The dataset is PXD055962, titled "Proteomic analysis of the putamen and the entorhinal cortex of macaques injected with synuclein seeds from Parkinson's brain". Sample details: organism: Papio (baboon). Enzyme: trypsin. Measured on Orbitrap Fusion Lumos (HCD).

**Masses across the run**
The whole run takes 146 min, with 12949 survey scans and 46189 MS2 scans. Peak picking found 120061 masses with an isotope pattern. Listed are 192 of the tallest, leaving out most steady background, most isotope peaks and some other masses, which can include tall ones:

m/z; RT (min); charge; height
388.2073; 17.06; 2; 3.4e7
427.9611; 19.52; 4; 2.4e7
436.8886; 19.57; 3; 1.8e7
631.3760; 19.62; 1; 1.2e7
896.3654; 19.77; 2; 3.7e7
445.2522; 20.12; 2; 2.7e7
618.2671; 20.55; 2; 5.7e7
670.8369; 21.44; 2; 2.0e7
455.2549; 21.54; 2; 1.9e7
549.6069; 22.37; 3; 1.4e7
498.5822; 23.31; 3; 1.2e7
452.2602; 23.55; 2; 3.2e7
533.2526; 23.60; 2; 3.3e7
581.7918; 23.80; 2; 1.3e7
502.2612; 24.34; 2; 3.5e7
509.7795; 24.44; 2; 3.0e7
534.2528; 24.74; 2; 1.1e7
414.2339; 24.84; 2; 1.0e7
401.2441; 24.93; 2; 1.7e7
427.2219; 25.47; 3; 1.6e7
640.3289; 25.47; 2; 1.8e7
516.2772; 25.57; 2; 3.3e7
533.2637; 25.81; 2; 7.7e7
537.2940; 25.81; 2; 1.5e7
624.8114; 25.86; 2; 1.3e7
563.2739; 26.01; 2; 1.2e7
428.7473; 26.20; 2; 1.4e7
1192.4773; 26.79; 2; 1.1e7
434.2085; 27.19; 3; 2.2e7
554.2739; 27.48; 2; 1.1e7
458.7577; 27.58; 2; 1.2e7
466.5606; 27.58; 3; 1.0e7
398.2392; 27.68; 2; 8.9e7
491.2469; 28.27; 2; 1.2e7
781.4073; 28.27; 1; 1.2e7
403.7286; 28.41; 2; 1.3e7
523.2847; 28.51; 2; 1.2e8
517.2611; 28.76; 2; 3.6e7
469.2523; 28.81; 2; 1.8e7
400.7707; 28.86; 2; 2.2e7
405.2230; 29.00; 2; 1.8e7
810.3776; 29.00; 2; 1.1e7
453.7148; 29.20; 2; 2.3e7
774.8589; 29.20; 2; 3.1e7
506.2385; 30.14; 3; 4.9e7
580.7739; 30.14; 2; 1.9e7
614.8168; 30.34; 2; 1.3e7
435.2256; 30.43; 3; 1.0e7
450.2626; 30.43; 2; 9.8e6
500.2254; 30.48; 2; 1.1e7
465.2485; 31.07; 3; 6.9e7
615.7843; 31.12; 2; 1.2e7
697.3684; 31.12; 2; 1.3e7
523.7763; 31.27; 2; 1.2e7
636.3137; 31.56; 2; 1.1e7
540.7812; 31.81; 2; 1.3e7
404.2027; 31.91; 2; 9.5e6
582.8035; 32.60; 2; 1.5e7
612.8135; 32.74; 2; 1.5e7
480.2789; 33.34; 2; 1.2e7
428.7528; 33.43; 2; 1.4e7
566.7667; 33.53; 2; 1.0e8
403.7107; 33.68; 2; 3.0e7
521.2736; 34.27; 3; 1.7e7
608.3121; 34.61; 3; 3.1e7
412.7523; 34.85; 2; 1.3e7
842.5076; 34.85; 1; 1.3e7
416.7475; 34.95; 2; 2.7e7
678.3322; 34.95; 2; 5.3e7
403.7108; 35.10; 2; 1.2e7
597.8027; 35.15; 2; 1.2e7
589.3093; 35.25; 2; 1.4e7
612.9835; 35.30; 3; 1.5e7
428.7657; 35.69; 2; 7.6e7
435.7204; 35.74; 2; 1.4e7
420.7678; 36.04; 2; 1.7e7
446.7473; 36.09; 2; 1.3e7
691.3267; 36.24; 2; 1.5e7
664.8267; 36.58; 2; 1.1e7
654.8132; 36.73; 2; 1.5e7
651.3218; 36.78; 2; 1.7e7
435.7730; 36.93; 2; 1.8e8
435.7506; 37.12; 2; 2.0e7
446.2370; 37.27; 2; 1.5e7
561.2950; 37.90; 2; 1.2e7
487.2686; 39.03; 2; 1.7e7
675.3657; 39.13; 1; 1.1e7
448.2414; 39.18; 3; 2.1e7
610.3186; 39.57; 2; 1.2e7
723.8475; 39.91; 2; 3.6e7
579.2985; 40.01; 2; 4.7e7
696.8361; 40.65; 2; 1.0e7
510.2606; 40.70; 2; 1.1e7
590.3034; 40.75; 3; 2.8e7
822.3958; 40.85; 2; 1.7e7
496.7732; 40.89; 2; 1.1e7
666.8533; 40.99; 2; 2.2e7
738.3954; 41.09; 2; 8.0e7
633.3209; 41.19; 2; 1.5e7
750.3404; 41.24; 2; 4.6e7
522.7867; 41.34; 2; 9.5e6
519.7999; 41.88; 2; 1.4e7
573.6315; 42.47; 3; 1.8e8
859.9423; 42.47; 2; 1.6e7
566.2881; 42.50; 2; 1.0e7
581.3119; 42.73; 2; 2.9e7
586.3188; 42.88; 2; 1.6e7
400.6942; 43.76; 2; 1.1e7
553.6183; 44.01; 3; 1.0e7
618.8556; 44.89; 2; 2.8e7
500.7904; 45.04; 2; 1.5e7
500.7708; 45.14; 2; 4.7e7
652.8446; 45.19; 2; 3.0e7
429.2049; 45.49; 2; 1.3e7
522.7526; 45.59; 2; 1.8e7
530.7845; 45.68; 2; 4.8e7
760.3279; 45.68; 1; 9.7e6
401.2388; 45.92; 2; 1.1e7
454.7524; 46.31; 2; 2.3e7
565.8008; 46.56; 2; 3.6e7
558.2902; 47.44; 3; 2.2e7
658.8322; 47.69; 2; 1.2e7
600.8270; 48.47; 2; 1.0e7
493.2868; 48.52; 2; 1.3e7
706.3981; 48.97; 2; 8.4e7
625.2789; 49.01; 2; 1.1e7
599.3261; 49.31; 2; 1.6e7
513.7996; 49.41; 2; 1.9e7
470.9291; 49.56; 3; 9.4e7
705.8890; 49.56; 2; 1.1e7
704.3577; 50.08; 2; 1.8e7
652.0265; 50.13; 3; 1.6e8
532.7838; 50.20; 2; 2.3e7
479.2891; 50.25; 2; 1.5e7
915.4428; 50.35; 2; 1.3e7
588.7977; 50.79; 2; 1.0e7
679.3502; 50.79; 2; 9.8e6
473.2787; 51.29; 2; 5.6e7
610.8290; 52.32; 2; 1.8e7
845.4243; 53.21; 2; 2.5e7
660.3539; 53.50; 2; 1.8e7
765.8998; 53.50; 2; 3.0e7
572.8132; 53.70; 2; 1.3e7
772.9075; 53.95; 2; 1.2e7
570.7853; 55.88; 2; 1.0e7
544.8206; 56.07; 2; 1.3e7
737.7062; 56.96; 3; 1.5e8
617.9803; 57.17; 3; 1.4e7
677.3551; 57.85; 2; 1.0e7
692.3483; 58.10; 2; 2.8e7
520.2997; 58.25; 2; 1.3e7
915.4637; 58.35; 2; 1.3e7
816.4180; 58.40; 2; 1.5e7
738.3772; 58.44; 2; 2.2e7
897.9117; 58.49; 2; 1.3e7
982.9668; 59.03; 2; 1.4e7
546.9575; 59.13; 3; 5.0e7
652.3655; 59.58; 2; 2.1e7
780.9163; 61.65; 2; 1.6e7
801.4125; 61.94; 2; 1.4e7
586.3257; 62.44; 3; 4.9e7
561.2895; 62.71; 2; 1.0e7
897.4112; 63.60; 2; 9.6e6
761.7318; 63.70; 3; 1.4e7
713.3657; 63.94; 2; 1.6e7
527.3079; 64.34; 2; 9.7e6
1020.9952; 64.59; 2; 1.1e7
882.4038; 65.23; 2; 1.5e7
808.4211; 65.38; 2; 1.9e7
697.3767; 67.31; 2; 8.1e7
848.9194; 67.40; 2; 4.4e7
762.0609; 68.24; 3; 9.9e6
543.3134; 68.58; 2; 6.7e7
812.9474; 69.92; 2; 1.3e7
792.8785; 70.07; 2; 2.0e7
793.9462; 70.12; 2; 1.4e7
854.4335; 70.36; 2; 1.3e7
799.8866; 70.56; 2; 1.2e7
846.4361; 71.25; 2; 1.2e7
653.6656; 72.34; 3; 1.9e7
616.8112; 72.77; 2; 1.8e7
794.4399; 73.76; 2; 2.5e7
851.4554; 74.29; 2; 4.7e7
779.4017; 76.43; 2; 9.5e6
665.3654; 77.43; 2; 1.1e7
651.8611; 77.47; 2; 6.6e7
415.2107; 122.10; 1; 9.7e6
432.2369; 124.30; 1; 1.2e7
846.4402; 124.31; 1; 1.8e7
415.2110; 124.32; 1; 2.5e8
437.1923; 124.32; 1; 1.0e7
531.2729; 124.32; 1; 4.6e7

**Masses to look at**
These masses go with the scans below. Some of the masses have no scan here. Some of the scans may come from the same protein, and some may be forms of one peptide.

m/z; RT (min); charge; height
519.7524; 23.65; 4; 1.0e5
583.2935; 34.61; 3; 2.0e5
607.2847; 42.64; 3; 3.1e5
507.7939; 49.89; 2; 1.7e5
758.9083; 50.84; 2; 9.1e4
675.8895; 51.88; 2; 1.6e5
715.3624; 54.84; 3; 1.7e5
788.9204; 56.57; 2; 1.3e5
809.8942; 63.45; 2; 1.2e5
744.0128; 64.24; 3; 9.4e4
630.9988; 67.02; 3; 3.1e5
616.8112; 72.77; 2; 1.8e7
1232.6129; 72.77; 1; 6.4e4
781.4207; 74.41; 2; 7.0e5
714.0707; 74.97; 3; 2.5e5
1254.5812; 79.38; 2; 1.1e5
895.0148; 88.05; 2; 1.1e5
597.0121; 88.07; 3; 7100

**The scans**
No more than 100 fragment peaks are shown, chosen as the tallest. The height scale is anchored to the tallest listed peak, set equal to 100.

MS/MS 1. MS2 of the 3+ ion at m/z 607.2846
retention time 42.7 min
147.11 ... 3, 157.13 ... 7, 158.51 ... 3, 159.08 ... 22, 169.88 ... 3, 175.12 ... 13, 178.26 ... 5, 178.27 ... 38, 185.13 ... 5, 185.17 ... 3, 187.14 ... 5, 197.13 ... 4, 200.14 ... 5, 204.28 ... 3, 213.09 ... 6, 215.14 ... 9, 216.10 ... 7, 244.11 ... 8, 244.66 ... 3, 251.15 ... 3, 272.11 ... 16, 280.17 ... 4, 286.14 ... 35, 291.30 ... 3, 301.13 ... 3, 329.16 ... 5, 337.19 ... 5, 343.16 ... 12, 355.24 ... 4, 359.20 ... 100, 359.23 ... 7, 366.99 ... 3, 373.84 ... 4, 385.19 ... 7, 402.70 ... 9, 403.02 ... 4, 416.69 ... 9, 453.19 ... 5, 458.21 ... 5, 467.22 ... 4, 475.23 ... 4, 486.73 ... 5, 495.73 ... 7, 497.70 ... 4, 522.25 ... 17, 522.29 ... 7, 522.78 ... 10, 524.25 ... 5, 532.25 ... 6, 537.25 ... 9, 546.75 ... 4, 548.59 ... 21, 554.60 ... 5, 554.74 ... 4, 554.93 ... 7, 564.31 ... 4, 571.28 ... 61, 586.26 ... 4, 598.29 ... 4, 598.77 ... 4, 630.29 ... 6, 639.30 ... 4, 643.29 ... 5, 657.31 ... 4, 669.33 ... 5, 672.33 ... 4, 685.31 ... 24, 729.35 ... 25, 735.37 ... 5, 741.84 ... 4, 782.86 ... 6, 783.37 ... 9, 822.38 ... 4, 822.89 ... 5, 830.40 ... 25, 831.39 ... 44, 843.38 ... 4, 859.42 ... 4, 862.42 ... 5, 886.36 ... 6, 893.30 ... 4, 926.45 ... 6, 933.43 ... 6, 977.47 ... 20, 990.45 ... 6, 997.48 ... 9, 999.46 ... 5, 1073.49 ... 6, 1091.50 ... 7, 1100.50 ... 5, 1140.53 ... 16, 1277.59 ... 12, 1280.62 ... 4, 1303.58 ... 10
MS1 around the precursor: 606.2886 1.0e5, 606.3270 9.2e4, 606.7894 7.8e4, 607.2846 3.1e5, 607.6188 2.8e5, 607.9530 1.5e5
Explained peaks: y1 = 175.12, y3 = 359.20, y5 = 571.28, y5(2+) = 286.14, y6 = 672.33, y7 = 729.35, y8 = 830.40, y9 = 977.47, y10 = 1140.53, y11 = 1277.59, y11(2+) = 639.30, y13(2+) = 782.86, y13(3+) = 522.25, y14(2+) = 831.39, y14(3+) = 554.60, b2 = 159.08, b7 = 843.38, b8 = 990.45, b8(2+) = 495.73, b9 = 1091.50, y11-H2O(2+) = 630.29, y14-H2O(2+) = 822.38, b8-H2O(2+) = 486.73, b9-H2O = 1073.49, b9-H2O(2+) = 537.25, int(PD) = 213.09, int(PC[Propionamide]-CO) = 244.11, int(IH) = 251.15, int(PC[Propionamide]) = 272.11, int(HY) = 301.13, int(PC[Propionamide]I) = 385.19, int(PC[Propionamide]IHY) = 685.31, y14(3+) iso1 = 554.93, y13(2+) iso1 = 783.37, y14-H2O(2+) iso1 = 822.89
Interpretation: SAPC[Propionamide]IHYFTGTPDPSR
Probability: 0.75
From: Secernin 1 (A0A096MSI2, Papio anubis), if the peptide is right

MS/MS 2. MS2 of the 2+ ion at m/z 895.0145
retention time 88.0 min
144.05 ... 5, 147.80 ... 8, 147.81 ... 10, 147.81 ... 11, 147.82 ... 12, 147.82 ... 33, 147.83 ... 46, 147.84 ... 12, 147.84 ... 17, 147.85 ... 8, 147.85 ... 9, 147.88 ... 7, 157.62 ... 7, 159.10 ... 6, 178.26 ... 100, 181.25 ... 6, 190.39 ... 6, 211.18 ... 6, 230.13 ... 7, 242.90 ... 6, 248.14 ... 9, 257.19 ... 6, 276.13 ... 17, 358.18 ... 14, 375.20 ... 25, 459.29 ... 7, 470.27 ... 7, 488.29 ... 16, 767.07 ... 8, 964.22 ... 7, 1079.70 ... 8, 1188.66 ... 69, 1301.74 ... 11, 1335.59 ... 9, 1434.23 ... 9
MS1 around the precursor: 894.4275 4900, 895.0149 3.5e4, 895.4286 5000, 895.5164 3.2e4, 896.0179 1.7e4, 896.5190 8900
Explained peaks: y11 = 1188.66, y12 = 1301.74, b2 = 276.13, b3 = 375.20, b4 = 488.29, b3-NH3 = 358.18, b4-H2O = 470.27, a2 = 248.14
Interpretation: QFVLIPIGSLSWTTVK
Probability: 0.90
From: NADH dehydrogenase [ubiquinone] 1 alpha subcomplex subunit 9, mitochondrial (NDUFA9, A0A096MT44, Papio anubis)

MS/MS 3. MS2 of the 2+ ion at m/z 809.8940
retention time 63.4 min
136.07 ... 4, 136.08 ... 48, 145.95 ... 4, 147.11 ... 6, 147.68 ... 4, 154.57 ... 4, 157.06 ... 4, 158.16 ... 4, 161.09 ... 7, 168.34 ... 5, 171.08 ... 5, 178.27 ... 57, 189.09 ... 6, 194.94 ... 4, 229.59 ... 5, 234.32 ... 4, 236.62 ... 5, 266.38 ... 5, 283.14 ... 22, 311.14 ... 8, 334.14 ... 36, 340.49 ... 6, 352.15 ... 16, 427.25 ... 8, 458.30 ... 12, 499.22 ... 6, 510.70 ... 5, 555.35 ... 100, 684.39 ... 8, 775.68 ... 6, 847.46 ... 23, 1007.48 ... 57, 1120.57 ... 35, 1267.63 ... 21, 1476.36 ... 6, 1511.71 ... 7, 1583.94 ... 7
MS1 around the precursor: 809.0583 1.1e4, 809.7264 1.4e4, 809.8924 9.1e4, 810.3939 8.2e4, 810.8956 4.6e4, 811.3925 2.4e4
Explained peaks: y1 = 147.11, y4 = 458.30, y5 = 555.35, y6 = 684.39, y7 = 847.46, y8 = 1007.48, y9 = 1120.57, y10 = 1267.63, b2 = 189.09, b3 = 352.15, b4 = 499.22, b2-H2O = 171.08, b3-H2O = 334.14, a2 = 161.09, int(YF-CO) = 283.14, int(YF) = 311.14, imm(Y) = 136.08
Interpretation: TSYFLC[Carbamidomethyl]YEPPTIK
Probability: 0.99
From: Glucose 1,6-bisphosphate synthase (PGM2L1, A0A096MUB3, Papio anubis)

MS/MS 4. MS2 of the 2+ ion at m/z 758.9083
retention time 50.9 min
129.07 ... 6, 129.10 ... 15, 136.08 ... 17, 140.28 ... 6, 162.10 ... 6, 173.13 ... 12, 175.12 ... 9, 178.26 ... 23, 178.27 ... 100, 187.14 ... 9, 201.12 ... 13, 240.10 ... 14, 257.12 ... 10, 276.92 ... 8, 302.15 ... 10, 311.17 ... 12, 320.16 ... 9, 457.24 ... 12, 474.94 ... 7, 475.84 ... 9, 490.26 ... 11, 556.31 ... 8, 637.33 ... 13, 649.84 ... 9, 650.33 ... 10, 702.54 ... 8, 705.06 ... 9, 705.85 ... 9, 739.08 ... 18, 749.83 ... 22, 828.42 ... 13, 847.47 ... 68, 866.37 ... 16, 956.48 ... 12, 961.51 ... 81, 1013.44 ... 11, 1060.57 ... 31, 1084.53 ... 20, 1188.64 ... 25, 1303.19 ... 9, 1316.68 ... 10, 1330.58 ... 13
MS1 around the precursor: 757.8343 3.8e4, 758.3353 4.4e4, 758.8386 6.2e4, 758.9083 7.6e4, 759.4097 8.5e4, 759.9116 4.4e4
Explained peaks: y1 = 175.12, y4 = 490.26, y5 = 637.33, y7 = 847.47, y8 = 961.51, y9 = 1060.57, y10 = 1188.64, b2 = 201.12, b4 = 457.24, b5 = 556.31, y11-H2O(2+) = 649.84, y11-NH3(2+) = 650.33, b3-H2O = 311.17, a2 = 173.13, int(QQ) = 257.12
Interpretation: VTQQVNPIFSEVR
Probability: 0.99
From: GMP reductase (GMPR, A0A2I3MXN4, Papio anubis)
Probable second peptide in the scan: AFTIQGAPSDSGPLR (2+), giving b3 = 320.16, y8 = 828.42, y10 = 956.48, y11 = 1084.53

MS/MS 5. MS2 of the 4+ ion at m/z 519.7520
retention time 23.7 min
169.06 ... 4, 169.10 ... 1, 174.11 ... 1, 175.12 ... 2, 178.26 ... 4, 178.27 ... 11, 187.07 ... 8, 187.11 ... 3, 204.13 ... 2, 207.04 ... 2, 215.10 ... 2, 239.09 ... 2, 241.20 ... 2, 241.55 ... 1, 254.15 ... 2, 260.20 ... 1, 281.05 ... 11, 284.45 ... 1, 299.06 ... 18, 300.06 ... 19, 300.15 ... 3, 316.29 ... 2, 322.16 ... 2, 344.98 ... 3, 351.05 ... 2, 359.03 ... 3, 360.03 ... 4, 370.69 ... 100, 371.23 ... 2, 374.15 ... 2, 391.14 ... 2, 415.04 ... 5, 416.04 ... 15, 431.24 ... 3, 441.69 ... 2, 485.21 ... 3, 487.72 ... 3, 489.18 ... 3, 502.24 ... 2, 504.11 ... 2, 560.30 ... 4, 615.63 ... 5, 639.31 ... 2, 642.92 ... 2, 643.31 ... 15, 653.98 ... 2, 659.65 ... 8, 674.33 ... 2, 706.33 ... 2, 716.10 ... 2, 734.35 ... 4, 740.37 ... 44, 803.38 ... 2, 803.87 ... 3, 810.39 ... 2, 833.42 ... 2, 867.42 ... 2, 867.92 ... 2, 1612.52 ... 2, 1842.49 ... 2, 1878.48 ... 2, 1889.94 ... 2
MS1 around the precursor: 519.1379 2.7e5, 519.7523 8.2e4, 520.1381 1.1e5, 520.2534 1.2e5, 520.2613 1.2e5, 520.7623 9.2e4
Explained peaks: y2 = 260.20, y5 = 560.30, y6 = 734.35, y7 = 833.42, y12(2+) = 674.33, y14(2+) = 803.38, y15(2+) = 867.42, y17(3+) = 659.65, b2 = 215.10, y3-NH3 = 371.23, b9-NH3(2+) = 485.21, a2 = 187.11, y14(2+) iso1 = 803.87
Interpretation: VDQKEEAGEKEVC[Propionamide]GDQIK
Probability: 0.40
From: Seipin (BSCL2, A0A096MPF1, Papio anubis), if the peptide is right

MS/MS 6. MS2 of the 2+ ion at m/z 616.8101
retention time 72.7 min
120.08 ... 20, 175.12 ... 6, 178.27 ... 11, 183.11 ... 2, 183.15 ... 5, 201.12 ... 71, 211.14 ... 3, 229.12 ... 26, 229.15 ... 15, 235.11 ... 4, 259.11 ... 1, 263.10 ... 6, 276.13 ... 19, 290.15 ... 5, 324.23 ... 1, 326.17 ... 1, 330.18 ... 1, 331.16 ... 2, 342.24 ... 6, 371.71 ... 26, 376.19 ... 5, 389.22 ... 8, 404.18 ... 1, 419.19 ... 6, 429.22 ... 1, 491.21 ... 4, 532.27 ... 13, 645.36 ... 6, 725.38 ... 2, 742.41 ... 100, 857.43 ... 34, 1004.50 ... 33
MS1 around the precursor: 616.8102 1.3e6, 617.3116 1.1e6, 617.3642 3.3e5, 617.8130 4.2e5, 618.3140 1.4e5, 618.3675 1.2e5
Explained peaks: y1 = 175.12, y2 = 290.15, y3 = 419.19, y4 = 532.27, y5 = 645.36, y6 = 742.41, y6(2+) = 371.71, y7 = 857.43, y7(2+) = 429.22, y8 = 1004.50, b2 = 229.12, b3 = 376.19, b4 = 491.21, y6-NH3 = 725.38, a2 = 201.12, int(PI-CO) = 183.15, int(PI) = 211.14, int(FD-CO) = 235.11, int(FD) = 263.10, int(PII) = 324.23, int(DPI) = 326.17, imm(F) = 120.08
Interpretation: DLFDPIIEDR
Probability: 0.99
From: Creatine kinase B-type (CKB, A0A096NJY5, Papio anubis)

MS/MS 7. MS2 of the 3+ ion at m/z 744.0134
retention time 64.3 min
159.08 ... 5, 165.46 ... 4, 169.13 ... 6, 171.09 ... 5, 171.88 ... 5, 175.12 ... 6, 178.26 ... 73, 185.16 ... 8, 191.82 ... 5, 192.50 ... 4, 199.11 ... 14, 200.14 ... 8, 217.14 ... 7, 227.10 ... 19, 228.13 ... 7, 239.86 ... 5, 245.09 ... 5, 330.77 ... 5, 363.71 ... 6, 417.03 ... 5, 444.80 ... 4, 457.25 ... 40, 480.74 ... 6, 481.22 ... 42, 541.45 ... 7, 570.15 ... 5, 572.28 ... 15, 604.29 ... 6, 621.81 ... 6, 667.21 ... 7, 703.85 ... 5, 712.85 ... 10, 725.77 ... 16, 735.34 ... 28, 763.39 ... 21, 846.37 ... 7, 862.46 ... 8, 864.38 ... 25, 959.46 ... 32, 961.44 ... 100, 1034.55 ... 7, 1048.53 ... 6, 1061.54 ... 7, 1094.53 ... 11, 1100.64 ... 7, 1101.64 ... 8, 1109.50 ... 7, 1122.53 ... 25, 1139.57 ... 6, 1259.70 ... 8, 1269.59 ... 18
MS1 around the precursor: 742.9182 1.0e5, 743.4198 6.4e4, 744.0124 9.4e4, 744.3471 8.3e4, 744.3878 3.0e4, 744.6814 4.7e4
Explained peaks: y1 = 175.12, y4 = 457.25, y5 = 572.28, y6 = 735.34, y7 = 864.38, y8 = 961.44, y8(2+) = 481.22, b8 = 959.46, b9 = 1122.53, b10 = 1269.59, y7-H2O = 846.37, a2 = 217.14, a9 = 1094.53, int(PE-CO) = 199.11, int(PE) = 227.10
Interpretation: IMYSHLVDYFPEYDGPQR
Probability: 0.90
From: Guanine nucleotide-binding protein subunit alpha (GNAQ, A0A2I3N8F4, Papio anubis)

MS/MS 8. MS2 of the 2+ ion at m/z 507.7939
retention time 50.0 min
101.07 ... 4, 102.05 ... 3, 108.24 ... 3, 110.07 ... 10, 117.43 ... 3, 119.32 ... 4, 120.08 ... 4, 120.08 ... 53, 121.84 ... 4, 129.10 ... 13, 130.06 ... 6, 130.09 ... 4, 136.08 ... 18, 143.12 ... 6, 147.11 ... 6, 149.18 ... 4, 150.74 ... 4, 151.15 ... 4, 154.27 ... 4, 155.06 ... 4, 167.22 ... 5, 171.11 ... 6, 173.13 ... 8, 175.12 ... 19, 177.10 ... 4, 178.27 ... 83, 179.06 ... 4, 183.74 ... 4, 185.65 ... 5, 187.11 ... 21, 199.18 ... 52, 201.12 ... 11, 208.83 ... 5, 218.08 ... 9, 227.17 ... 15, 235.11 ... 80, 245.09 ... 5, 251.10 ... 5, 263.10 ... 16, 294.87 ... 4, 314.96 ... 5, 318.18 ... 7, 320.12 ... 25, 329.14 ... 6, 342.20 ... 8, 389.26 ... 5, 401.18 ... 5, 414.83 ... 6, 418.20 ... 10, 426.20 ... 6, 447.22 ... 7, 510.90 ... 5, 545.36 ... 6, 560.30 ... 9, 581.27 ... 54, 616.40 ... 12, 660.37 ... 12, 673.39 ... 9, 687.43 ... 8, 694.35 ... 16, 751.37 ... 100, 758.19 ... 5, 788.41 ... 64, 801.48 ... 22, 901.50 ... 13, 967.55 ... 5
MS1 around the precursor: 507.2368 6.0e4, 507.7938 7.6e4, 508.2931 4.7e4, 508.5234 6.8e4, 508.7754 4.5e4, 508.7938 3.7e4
Explained peaks: y1 = 147.11, y3 = 318.18, y4 = 447.22, y5 = 560.30, y6 = 673.39, y7 = 788.41, y8 = 901.50, b2 = 227.17, b3 = 342.20, y1-H2O = 129.10, y1-NH3 = 130.09, y2-NH3 = 187.11, a2 = 199.18, imm(E) = 102.05
Interpretation: IIDLLENGK
Probability: 0.99
From: Glucose 1,6-bisphosphate synthase (PGM2L1, A0A096MUB3, Papio anubis)

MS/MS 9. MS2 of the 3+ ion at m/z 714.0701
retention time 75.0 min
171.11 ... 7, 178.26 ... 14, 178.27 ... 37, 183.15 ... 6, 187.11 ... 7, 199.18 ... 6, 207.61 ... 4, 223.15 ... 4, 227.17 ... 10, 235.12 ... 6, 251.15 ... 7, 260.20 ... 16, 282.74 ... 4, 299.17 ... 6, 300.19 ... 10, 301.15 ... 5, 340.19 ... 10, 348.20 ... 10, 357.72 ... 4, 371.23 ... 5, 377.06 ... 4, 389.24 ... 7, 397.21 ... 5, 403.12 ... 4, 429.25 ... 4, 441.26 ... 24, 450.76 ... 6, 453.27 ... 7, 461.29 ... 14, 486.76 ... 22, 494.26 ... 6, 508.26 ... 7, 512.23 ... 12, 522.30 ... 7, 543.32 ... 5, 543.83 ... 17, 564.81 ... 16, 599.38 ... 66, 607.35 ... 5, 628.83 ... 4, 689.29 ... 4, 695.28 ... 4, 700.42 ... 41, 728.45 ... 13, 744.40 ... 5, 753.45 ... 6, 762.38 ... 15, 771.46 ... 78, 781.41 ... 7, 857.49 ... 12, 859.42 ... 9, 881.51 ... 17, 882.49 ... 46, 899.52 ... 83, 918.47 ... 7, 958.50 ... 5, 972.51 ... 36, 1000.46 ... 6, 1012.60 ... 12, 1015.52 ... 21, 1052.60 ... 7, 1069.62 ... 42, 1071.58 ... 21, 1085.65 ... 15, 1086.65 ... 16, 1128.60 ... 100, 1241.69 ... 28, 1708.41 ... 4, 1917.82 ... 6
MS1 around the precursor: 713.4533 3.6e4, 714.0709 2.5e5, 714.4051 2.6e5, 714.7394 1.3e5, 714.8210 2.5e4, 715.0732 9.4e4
Explained peaks: y2 = 260.20, y3 = 389.24, y5 = 599.38, y5(2+) = 300.19, y6 = 700.42, y7 = 771.46, y8 = 899.52, y9 = 1012.60, y10 = 1069.62, b3 = 348.20, b4 = 461.29, b7 = 728.45, b8 = 857.49, b8(2+) = 429.25, b9 = 972.51, b9(2+) = 486.76, b10 = 1071.58, b11 = 1128.60, b11(2+) = 564.81, b12 = 1241.69, y3-H2O = 371.23, y7-H2O = 753.45, y8-H2O = 881.51, y8-NH3 = 882.49, y8-H2O(2+) = 441.26, y10-NH3 = 1052.60, a2 = 183.15, int(GL) = 171.11, int(HL-CO) = 223.15, int(PH) = 235.12, int(HL) = 251.15, int(GIQ) = 299.17, int(QAT) = 301.15, int(PLE) = 340.19, int(PGLE) = 397.21, int(PLEL) = 453.27, int(PGLED) = 512.23
Interpretation: LPHLPGLEDVGIQATPLELK
Probability: 0.99
From: NADH dehydrogenase [ubiquinone] 1 alpha subcomplex subunit 9, mitochondrial (NDUFA9, A0A096MT44, Papio anubis)

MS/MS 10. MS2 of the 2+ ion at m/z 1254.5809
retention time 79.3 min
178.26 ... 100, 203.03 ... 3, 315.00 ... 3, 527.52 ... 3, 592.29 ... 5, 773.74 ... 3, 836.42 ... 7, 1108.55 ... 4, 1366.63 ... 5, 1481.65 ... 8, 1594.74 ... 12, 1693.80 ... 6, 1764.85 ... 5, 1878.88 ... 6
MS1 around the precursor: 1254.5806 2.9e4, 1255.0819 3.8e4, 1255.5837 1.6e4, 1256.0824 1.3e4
Explained peaks: none
Interpretation: no reliable match

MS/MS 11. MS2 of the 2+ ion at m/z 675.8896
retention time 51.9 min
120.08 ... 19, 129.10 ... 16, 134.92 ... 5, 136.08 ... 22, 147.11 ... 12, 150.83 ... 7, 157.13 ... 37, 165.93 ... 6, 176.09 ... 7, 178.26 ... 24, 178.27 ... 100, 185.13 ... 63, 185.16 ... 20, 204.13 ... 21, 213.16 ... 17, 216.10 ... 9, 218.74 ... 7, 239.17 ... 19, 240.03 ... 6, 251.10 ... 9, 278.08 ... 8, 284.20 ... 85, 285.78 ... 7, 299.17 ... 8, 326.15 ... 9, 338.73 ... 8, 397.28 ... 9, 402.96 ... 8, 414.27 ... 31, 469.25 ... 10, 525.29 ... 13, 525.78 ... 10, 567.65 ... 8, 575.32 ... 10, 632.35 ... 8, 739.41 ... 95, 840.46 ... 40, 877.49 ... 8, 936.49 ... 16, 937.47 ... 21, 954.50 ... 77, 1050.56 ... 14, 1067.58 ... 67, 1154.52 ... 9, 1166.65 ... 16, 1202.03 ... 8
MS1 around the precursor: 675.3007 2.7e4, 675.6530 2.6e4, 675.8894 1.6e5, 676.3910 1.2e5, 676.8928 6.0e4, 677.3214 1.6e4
Explained peaks: y1 = 147.11, y2 = 204.13, y4 = 414.27, y7 = 739.41, y8 = 840.46, y9 = 954.50, y10 = 1067.58, y11 = 1166.65, b2 = 185.13, b3 = 284.20, b4 = 397.28, y1-H2O = 129.10, y9-H2O = 936.49, y9-NH3 = 937.47, y10-NH3 = 1050.56, y10-H2O(2+) = 525.29, y10-NH3(2+) = 525.78, y11-NH3(2+) = 575.32, a2 = 157.13, int(LV-CO) = 185.16, int(LV) = 213.16, int(NT) = 216.10, int(PNN) = 326.15
Interpretation: ALVLNTPNNPLGK
Probability: 0.99
From: Kynurenine--oxoglutarate transaminase 1 (KYAT1, A0A096P0I6, Papio anubis)

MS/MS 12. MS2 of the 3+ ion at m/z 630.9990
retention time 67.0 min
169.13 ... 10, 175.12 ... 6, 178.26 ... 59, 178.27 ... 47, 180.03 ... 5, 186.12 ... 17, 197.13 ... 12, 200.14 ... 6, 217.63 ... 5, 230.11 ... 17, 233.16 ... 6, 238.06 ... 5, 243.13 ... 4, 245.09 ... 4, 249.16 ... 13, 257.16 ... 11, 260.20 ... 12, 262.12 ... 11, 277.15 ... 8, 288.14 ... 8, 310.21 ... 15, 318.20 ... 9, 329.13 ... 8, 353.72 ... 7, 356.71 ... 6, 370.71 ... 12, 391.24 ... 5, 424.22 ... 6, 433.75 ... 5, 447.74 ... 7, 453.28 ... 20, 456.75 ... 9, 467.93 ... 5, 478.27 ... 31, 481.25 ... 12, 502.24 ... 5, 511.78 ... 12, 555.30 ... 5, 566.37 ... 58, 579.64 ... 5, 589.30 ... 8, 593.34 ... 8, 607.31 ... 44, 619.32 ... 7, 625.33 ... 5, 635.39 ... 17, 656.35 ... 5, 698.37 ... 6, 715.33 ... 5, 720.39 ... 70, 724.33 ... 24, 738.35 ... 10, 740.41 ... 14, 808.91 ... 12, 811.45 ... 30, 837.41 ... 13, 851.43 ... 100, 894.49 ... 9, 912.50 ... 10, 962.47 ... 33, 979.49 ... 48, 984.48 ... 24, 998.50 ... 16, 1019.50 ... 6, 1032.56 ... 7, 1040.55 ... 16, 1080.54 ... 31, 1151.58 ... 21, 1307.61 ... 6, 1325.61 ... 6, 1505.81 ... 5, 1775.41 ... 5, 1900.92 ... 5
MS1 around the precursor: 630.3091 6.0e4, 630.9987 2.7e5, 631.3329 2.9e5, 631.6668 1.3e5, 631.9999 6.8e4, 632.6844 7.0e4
Explained peaks: y2 = 260.20, y3 = 391.24, y4 = 478.27, y5 = 607.31, y6 = 720.39, y7 = 851.43, y8 = 979.49, y9 = 1080.54, y10 = 1151.58, b3 = 257.16, b5 = 453.28, b6 = 566.37, b7 = 740.41, b7(2+) = 370.71, b8 = 811.45, b9 = 912.50, b9(2+) = 456.75, b10 = 1040.55, y5-H2O = 589.30, y8-NH3 = 962.47, y8-H2O(2+) = 481.25, y11-H2O = 1307.61, y14-H2O(2+) = 808.91, b9-H2O = 894.49, b9-H2O(2+) = 447.74, b10-H2O(2+) = 511.78, parent-NH3(3+) = 625.33, int(PV-CO) = 169.13, int(GK) = 186.12, int(PV) = 197.13, int(TQ) = 230.11, int(LE) = 243.13, int(IC[Propionamide]) = 288.14, int(PVI) = 310.21, int(PVIC[Propionamide]A) = 555.30
Interpretation: AGKPVIC[Propionamide]ATQMLESMIK
Probability: 0.90
From: Pyruvate kinase (PKM, A0A096NMM2, Papio anubis)

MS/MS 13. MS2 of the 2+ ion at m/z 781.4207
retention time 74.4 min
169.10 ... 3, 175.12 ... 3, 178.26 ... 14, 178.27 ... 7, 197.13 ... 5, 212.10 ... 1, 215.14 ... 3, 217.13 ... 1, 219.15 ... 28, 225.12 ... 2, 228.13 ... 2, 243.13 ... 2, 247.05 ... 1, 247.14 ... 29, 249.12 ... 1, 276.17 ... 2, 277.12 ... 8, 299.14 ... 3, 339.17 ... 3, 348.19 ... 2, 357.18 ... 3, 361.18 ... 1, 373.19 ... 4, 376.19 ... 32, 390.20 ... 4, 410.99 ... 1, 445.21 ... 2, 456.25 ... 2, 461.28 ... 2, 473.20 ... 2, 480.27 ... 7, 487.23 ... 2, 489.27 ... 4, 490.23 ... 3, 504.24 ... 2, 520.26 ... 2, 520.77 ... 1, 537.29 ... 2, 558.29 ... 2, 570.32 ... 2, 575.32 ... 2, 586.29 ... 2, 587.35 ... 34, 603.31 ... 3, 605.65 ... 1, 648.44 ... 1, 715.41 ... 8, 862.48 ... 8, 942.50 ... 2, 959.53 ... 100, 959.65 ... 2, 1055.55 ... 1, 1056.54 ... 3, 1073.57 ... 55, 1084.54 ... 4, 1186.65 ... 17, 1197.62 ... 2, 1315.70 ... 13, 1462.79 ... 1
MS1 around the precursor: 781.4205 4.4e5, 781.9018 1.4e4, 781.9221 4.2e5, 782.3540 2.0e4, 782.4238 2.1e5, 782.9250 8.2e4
Explained peaks: y1 = 175.12, y2 = 276.17, y5 = 587.35, y6 = 715.41, y7 = 862.48, y8 = 959.53, y8(2+) = 480.27, y9 = 1073.57, y9(2+) = 537.29, y10 = 1186.65, y11 = 1315.70, b2 = 247.14, b3 = 376.19, b4 = 489.27, b5 = 603.31, y5-NH3 = 570.32, y8-NH3 = 942.50, y9-NH3 = 1056.54, b5-NH3 = 586.29, a2 = 219.15, a3 = 348.19, a4 = 461.28, a5 = 575.32, int(LT-H2O) = 197.13, int(NP) = 212.10, int(LT) = 215.14, int(EI-H2O) = 225.12, int(IN) = 228.13, int(EI) = 243.13, int(FE-CO) = 249.12, int(FE) = 277.12, int(EIN-H2O) = 339.17, int(EIN) = 357.18, int(PFQ) = 373.19, int(FEI) = 390.20, int(NPFQ) = 487.23, int(FEIN) = 504.24
Interpretation: VFEINPFQPLTTR
Probability: 0.99
From: NADH dehydrogenase [ubiquinone] 1 alpha subcomplex subunit 9, mitochondrial (NDUFA9, A0A096MT44, Papio anubis)

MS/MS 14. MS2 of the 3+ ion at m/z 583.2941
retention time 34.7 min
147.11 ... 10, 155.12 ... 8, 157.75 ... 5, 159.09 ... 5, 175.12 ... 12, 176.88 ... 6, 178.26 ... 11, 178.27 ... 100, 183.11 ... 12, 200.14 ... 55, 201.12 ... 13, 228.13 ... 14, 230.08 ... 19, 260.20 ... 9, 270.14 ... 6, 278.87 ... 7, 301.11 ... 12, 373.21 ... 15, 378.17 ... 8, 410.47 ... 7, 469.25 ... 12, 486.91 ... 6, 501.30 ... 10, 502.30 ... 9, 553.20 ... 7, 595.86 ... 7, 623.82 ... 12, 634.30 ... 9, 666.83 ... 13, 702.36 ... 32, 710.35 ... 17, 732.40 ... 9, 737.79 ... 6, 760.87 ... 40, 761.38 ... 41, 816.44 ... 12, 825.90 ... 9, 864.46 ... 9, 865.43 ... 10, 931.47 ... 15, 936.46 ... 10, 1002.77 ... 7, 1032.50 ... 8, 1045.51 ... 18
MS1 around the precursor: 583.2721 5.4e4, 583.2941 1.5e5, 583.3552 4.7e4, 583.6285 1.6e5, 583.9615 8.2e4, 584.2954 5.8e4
Explained peaks: y1 = 147.11, y3 = 373.21, y4 = 501.30, y7 = 816.44, y8 = 931.47, y12(2+) = 666.83, y13(2+) = 710.35, y14(2+) = 760.87, b2 = 228.13, b10 = 1045.51, a2 = 200.14, y14(2+) iso1 = 761.38
Interpretation: NLTSSSLNDISDKPEK
Probability: 0.99
From: Anion exchange protein (SLC4A4, A0A8I5NF08, Papio anubis)

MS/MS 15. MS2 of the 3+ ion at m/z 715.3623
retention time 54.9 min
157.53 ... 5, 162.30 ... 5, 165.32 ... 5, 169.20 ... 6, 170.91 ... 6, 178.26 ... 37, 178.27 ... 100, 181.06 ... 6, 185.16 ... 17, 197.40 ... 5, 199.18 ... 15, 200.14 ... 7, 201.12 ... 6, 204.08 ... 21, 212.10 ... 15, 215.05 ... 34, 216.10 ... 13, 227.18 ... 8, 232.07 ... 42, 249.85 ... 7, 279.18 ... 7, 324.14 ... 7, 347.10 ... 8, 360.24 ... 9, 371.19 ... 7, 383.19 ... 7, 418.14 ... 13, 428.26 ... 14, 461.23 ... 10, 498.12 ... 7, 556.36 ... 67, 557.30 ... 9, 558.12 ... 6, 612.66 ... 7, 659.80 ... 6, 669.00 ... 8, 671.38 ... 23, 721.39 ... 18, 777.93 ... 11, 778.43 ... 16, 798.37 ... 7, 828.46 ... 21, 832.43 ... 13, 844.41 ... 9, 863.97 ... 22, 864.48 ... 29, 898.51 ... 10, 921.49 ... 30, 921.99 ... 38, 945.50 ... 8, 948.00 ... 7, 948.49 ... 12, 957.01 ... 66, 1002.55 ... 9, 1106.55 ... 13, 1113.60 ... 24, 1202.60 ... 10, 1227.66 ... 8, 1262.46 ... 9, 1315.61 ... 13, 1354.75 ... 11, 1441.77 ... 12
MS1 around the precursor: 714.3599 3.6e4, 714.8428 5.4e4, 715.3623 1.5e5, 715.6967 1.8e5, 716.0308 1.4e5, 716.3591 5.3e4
Explained peaks: none
Interpretation: not identified

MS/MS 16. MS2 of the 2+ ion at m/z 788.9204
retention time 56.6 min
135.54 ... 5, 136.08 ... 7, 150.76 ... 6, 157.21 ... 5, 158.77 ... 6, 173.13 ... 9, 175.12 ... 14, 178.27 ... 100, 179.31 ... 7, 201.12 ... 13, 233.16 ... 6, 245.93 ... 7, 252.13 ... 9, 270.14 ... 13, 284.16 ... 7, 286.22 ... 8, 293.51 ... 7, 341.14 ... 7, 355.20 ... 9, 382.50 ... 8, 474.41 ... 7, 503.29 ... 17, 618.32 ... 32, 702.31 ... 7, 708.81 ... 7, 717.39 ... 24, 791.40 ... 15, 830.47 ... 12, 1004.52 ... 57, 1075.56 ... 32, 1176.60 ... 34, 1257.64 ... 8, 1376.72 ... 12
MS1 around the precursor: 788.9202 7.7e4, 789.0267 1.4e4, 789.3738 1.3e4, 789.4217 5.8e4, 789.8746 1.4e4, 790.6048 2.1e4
Explained peaks: y1 = 175.12, y4 = 503.29, y5 = 618.32, y6 = 717.39, y7 = 830.47, y8 = 1004.52, y9 = 1075.56, y10 = 1176.60, y12 = 1376.72, b2 = 201.12, b3-H2O = 270.14, a2 = 173.13
Interpretation: VTSLTAC[Propionamide]LVDQSLR
Probability: 0.90
From: Thy-1 membrane glycoprotein (THY1, A0A096N7S0, Papio anubis)

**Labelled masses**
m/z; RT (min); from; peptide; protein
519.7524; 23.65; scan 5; VDQKEEAGEKEVC[Propionamide]GDQIK (only a guess); BSCL2, if the peptide is right
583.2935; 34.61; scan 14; NLTSSSLNDISDKPEK; SLC4A4
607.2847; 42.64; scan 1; SAPC[Propionamide]IHYFTGTPDPSR (uncertain); Secernin 1 (A0A096MSI2), if the peptide is right
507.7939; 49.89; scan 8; IIDLLENGK; PGM2L1
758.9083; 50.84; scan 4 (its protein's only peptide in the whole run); VTQQVNPIFSEVR; GMPR (rests on one peptide)
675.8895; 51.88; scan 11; ALVLNTPNNPLGK; KYAT1
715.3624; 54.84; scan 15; unknown; -
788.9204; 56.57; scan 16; VTSLTAC[Propionamide]LVDQSLR; THY1
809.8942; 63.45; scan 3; TSYFLC[Carbamidomethyl]YEPPTIK; PGM2L1
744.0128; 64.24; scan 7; IMYSHLVDYFPEYDGPQR; GNAQ
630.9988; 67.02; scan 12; AGKPVIC[Propionamide]ATQMLESMIK; PKM
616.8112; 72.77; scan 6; DLFDPIIEDR; CKB
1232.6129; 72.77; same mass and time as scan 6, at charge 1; DLFDPIIEDR; CKB
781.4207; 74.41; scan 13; VFEINPFQPLTTR; NDUFA9
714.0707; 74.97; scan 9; LPHLPGLEDVGIQATPLELK; NDUFA9
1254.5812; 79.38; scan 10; unknown; -
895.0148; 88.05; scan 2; QFVLIPIGSLSWTTVK; NDUFA9
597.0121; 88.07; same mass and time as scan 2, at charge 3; QFVLIPIGSLSWTTVK; NDUFA9

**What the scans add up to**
- Scans 2, 9 and 13: 3 peptides of NADH dehydrogenase [ubiquinone] 1 alpha subcomplex subunit 9, mitochondrial (NDUFA9, A0A096MT44, Papio anubis). These scans cover residues 222-237, 304-316 and 329-348 of its 377 residues.
- Scans 3 and 8: 2 peptides of Glucose 1,6-bisphosphate synthase (PGM2L1, A0A096MUB3, Papio anubis). These scans cover residues 419-427 and 489-501 of its 622 residues.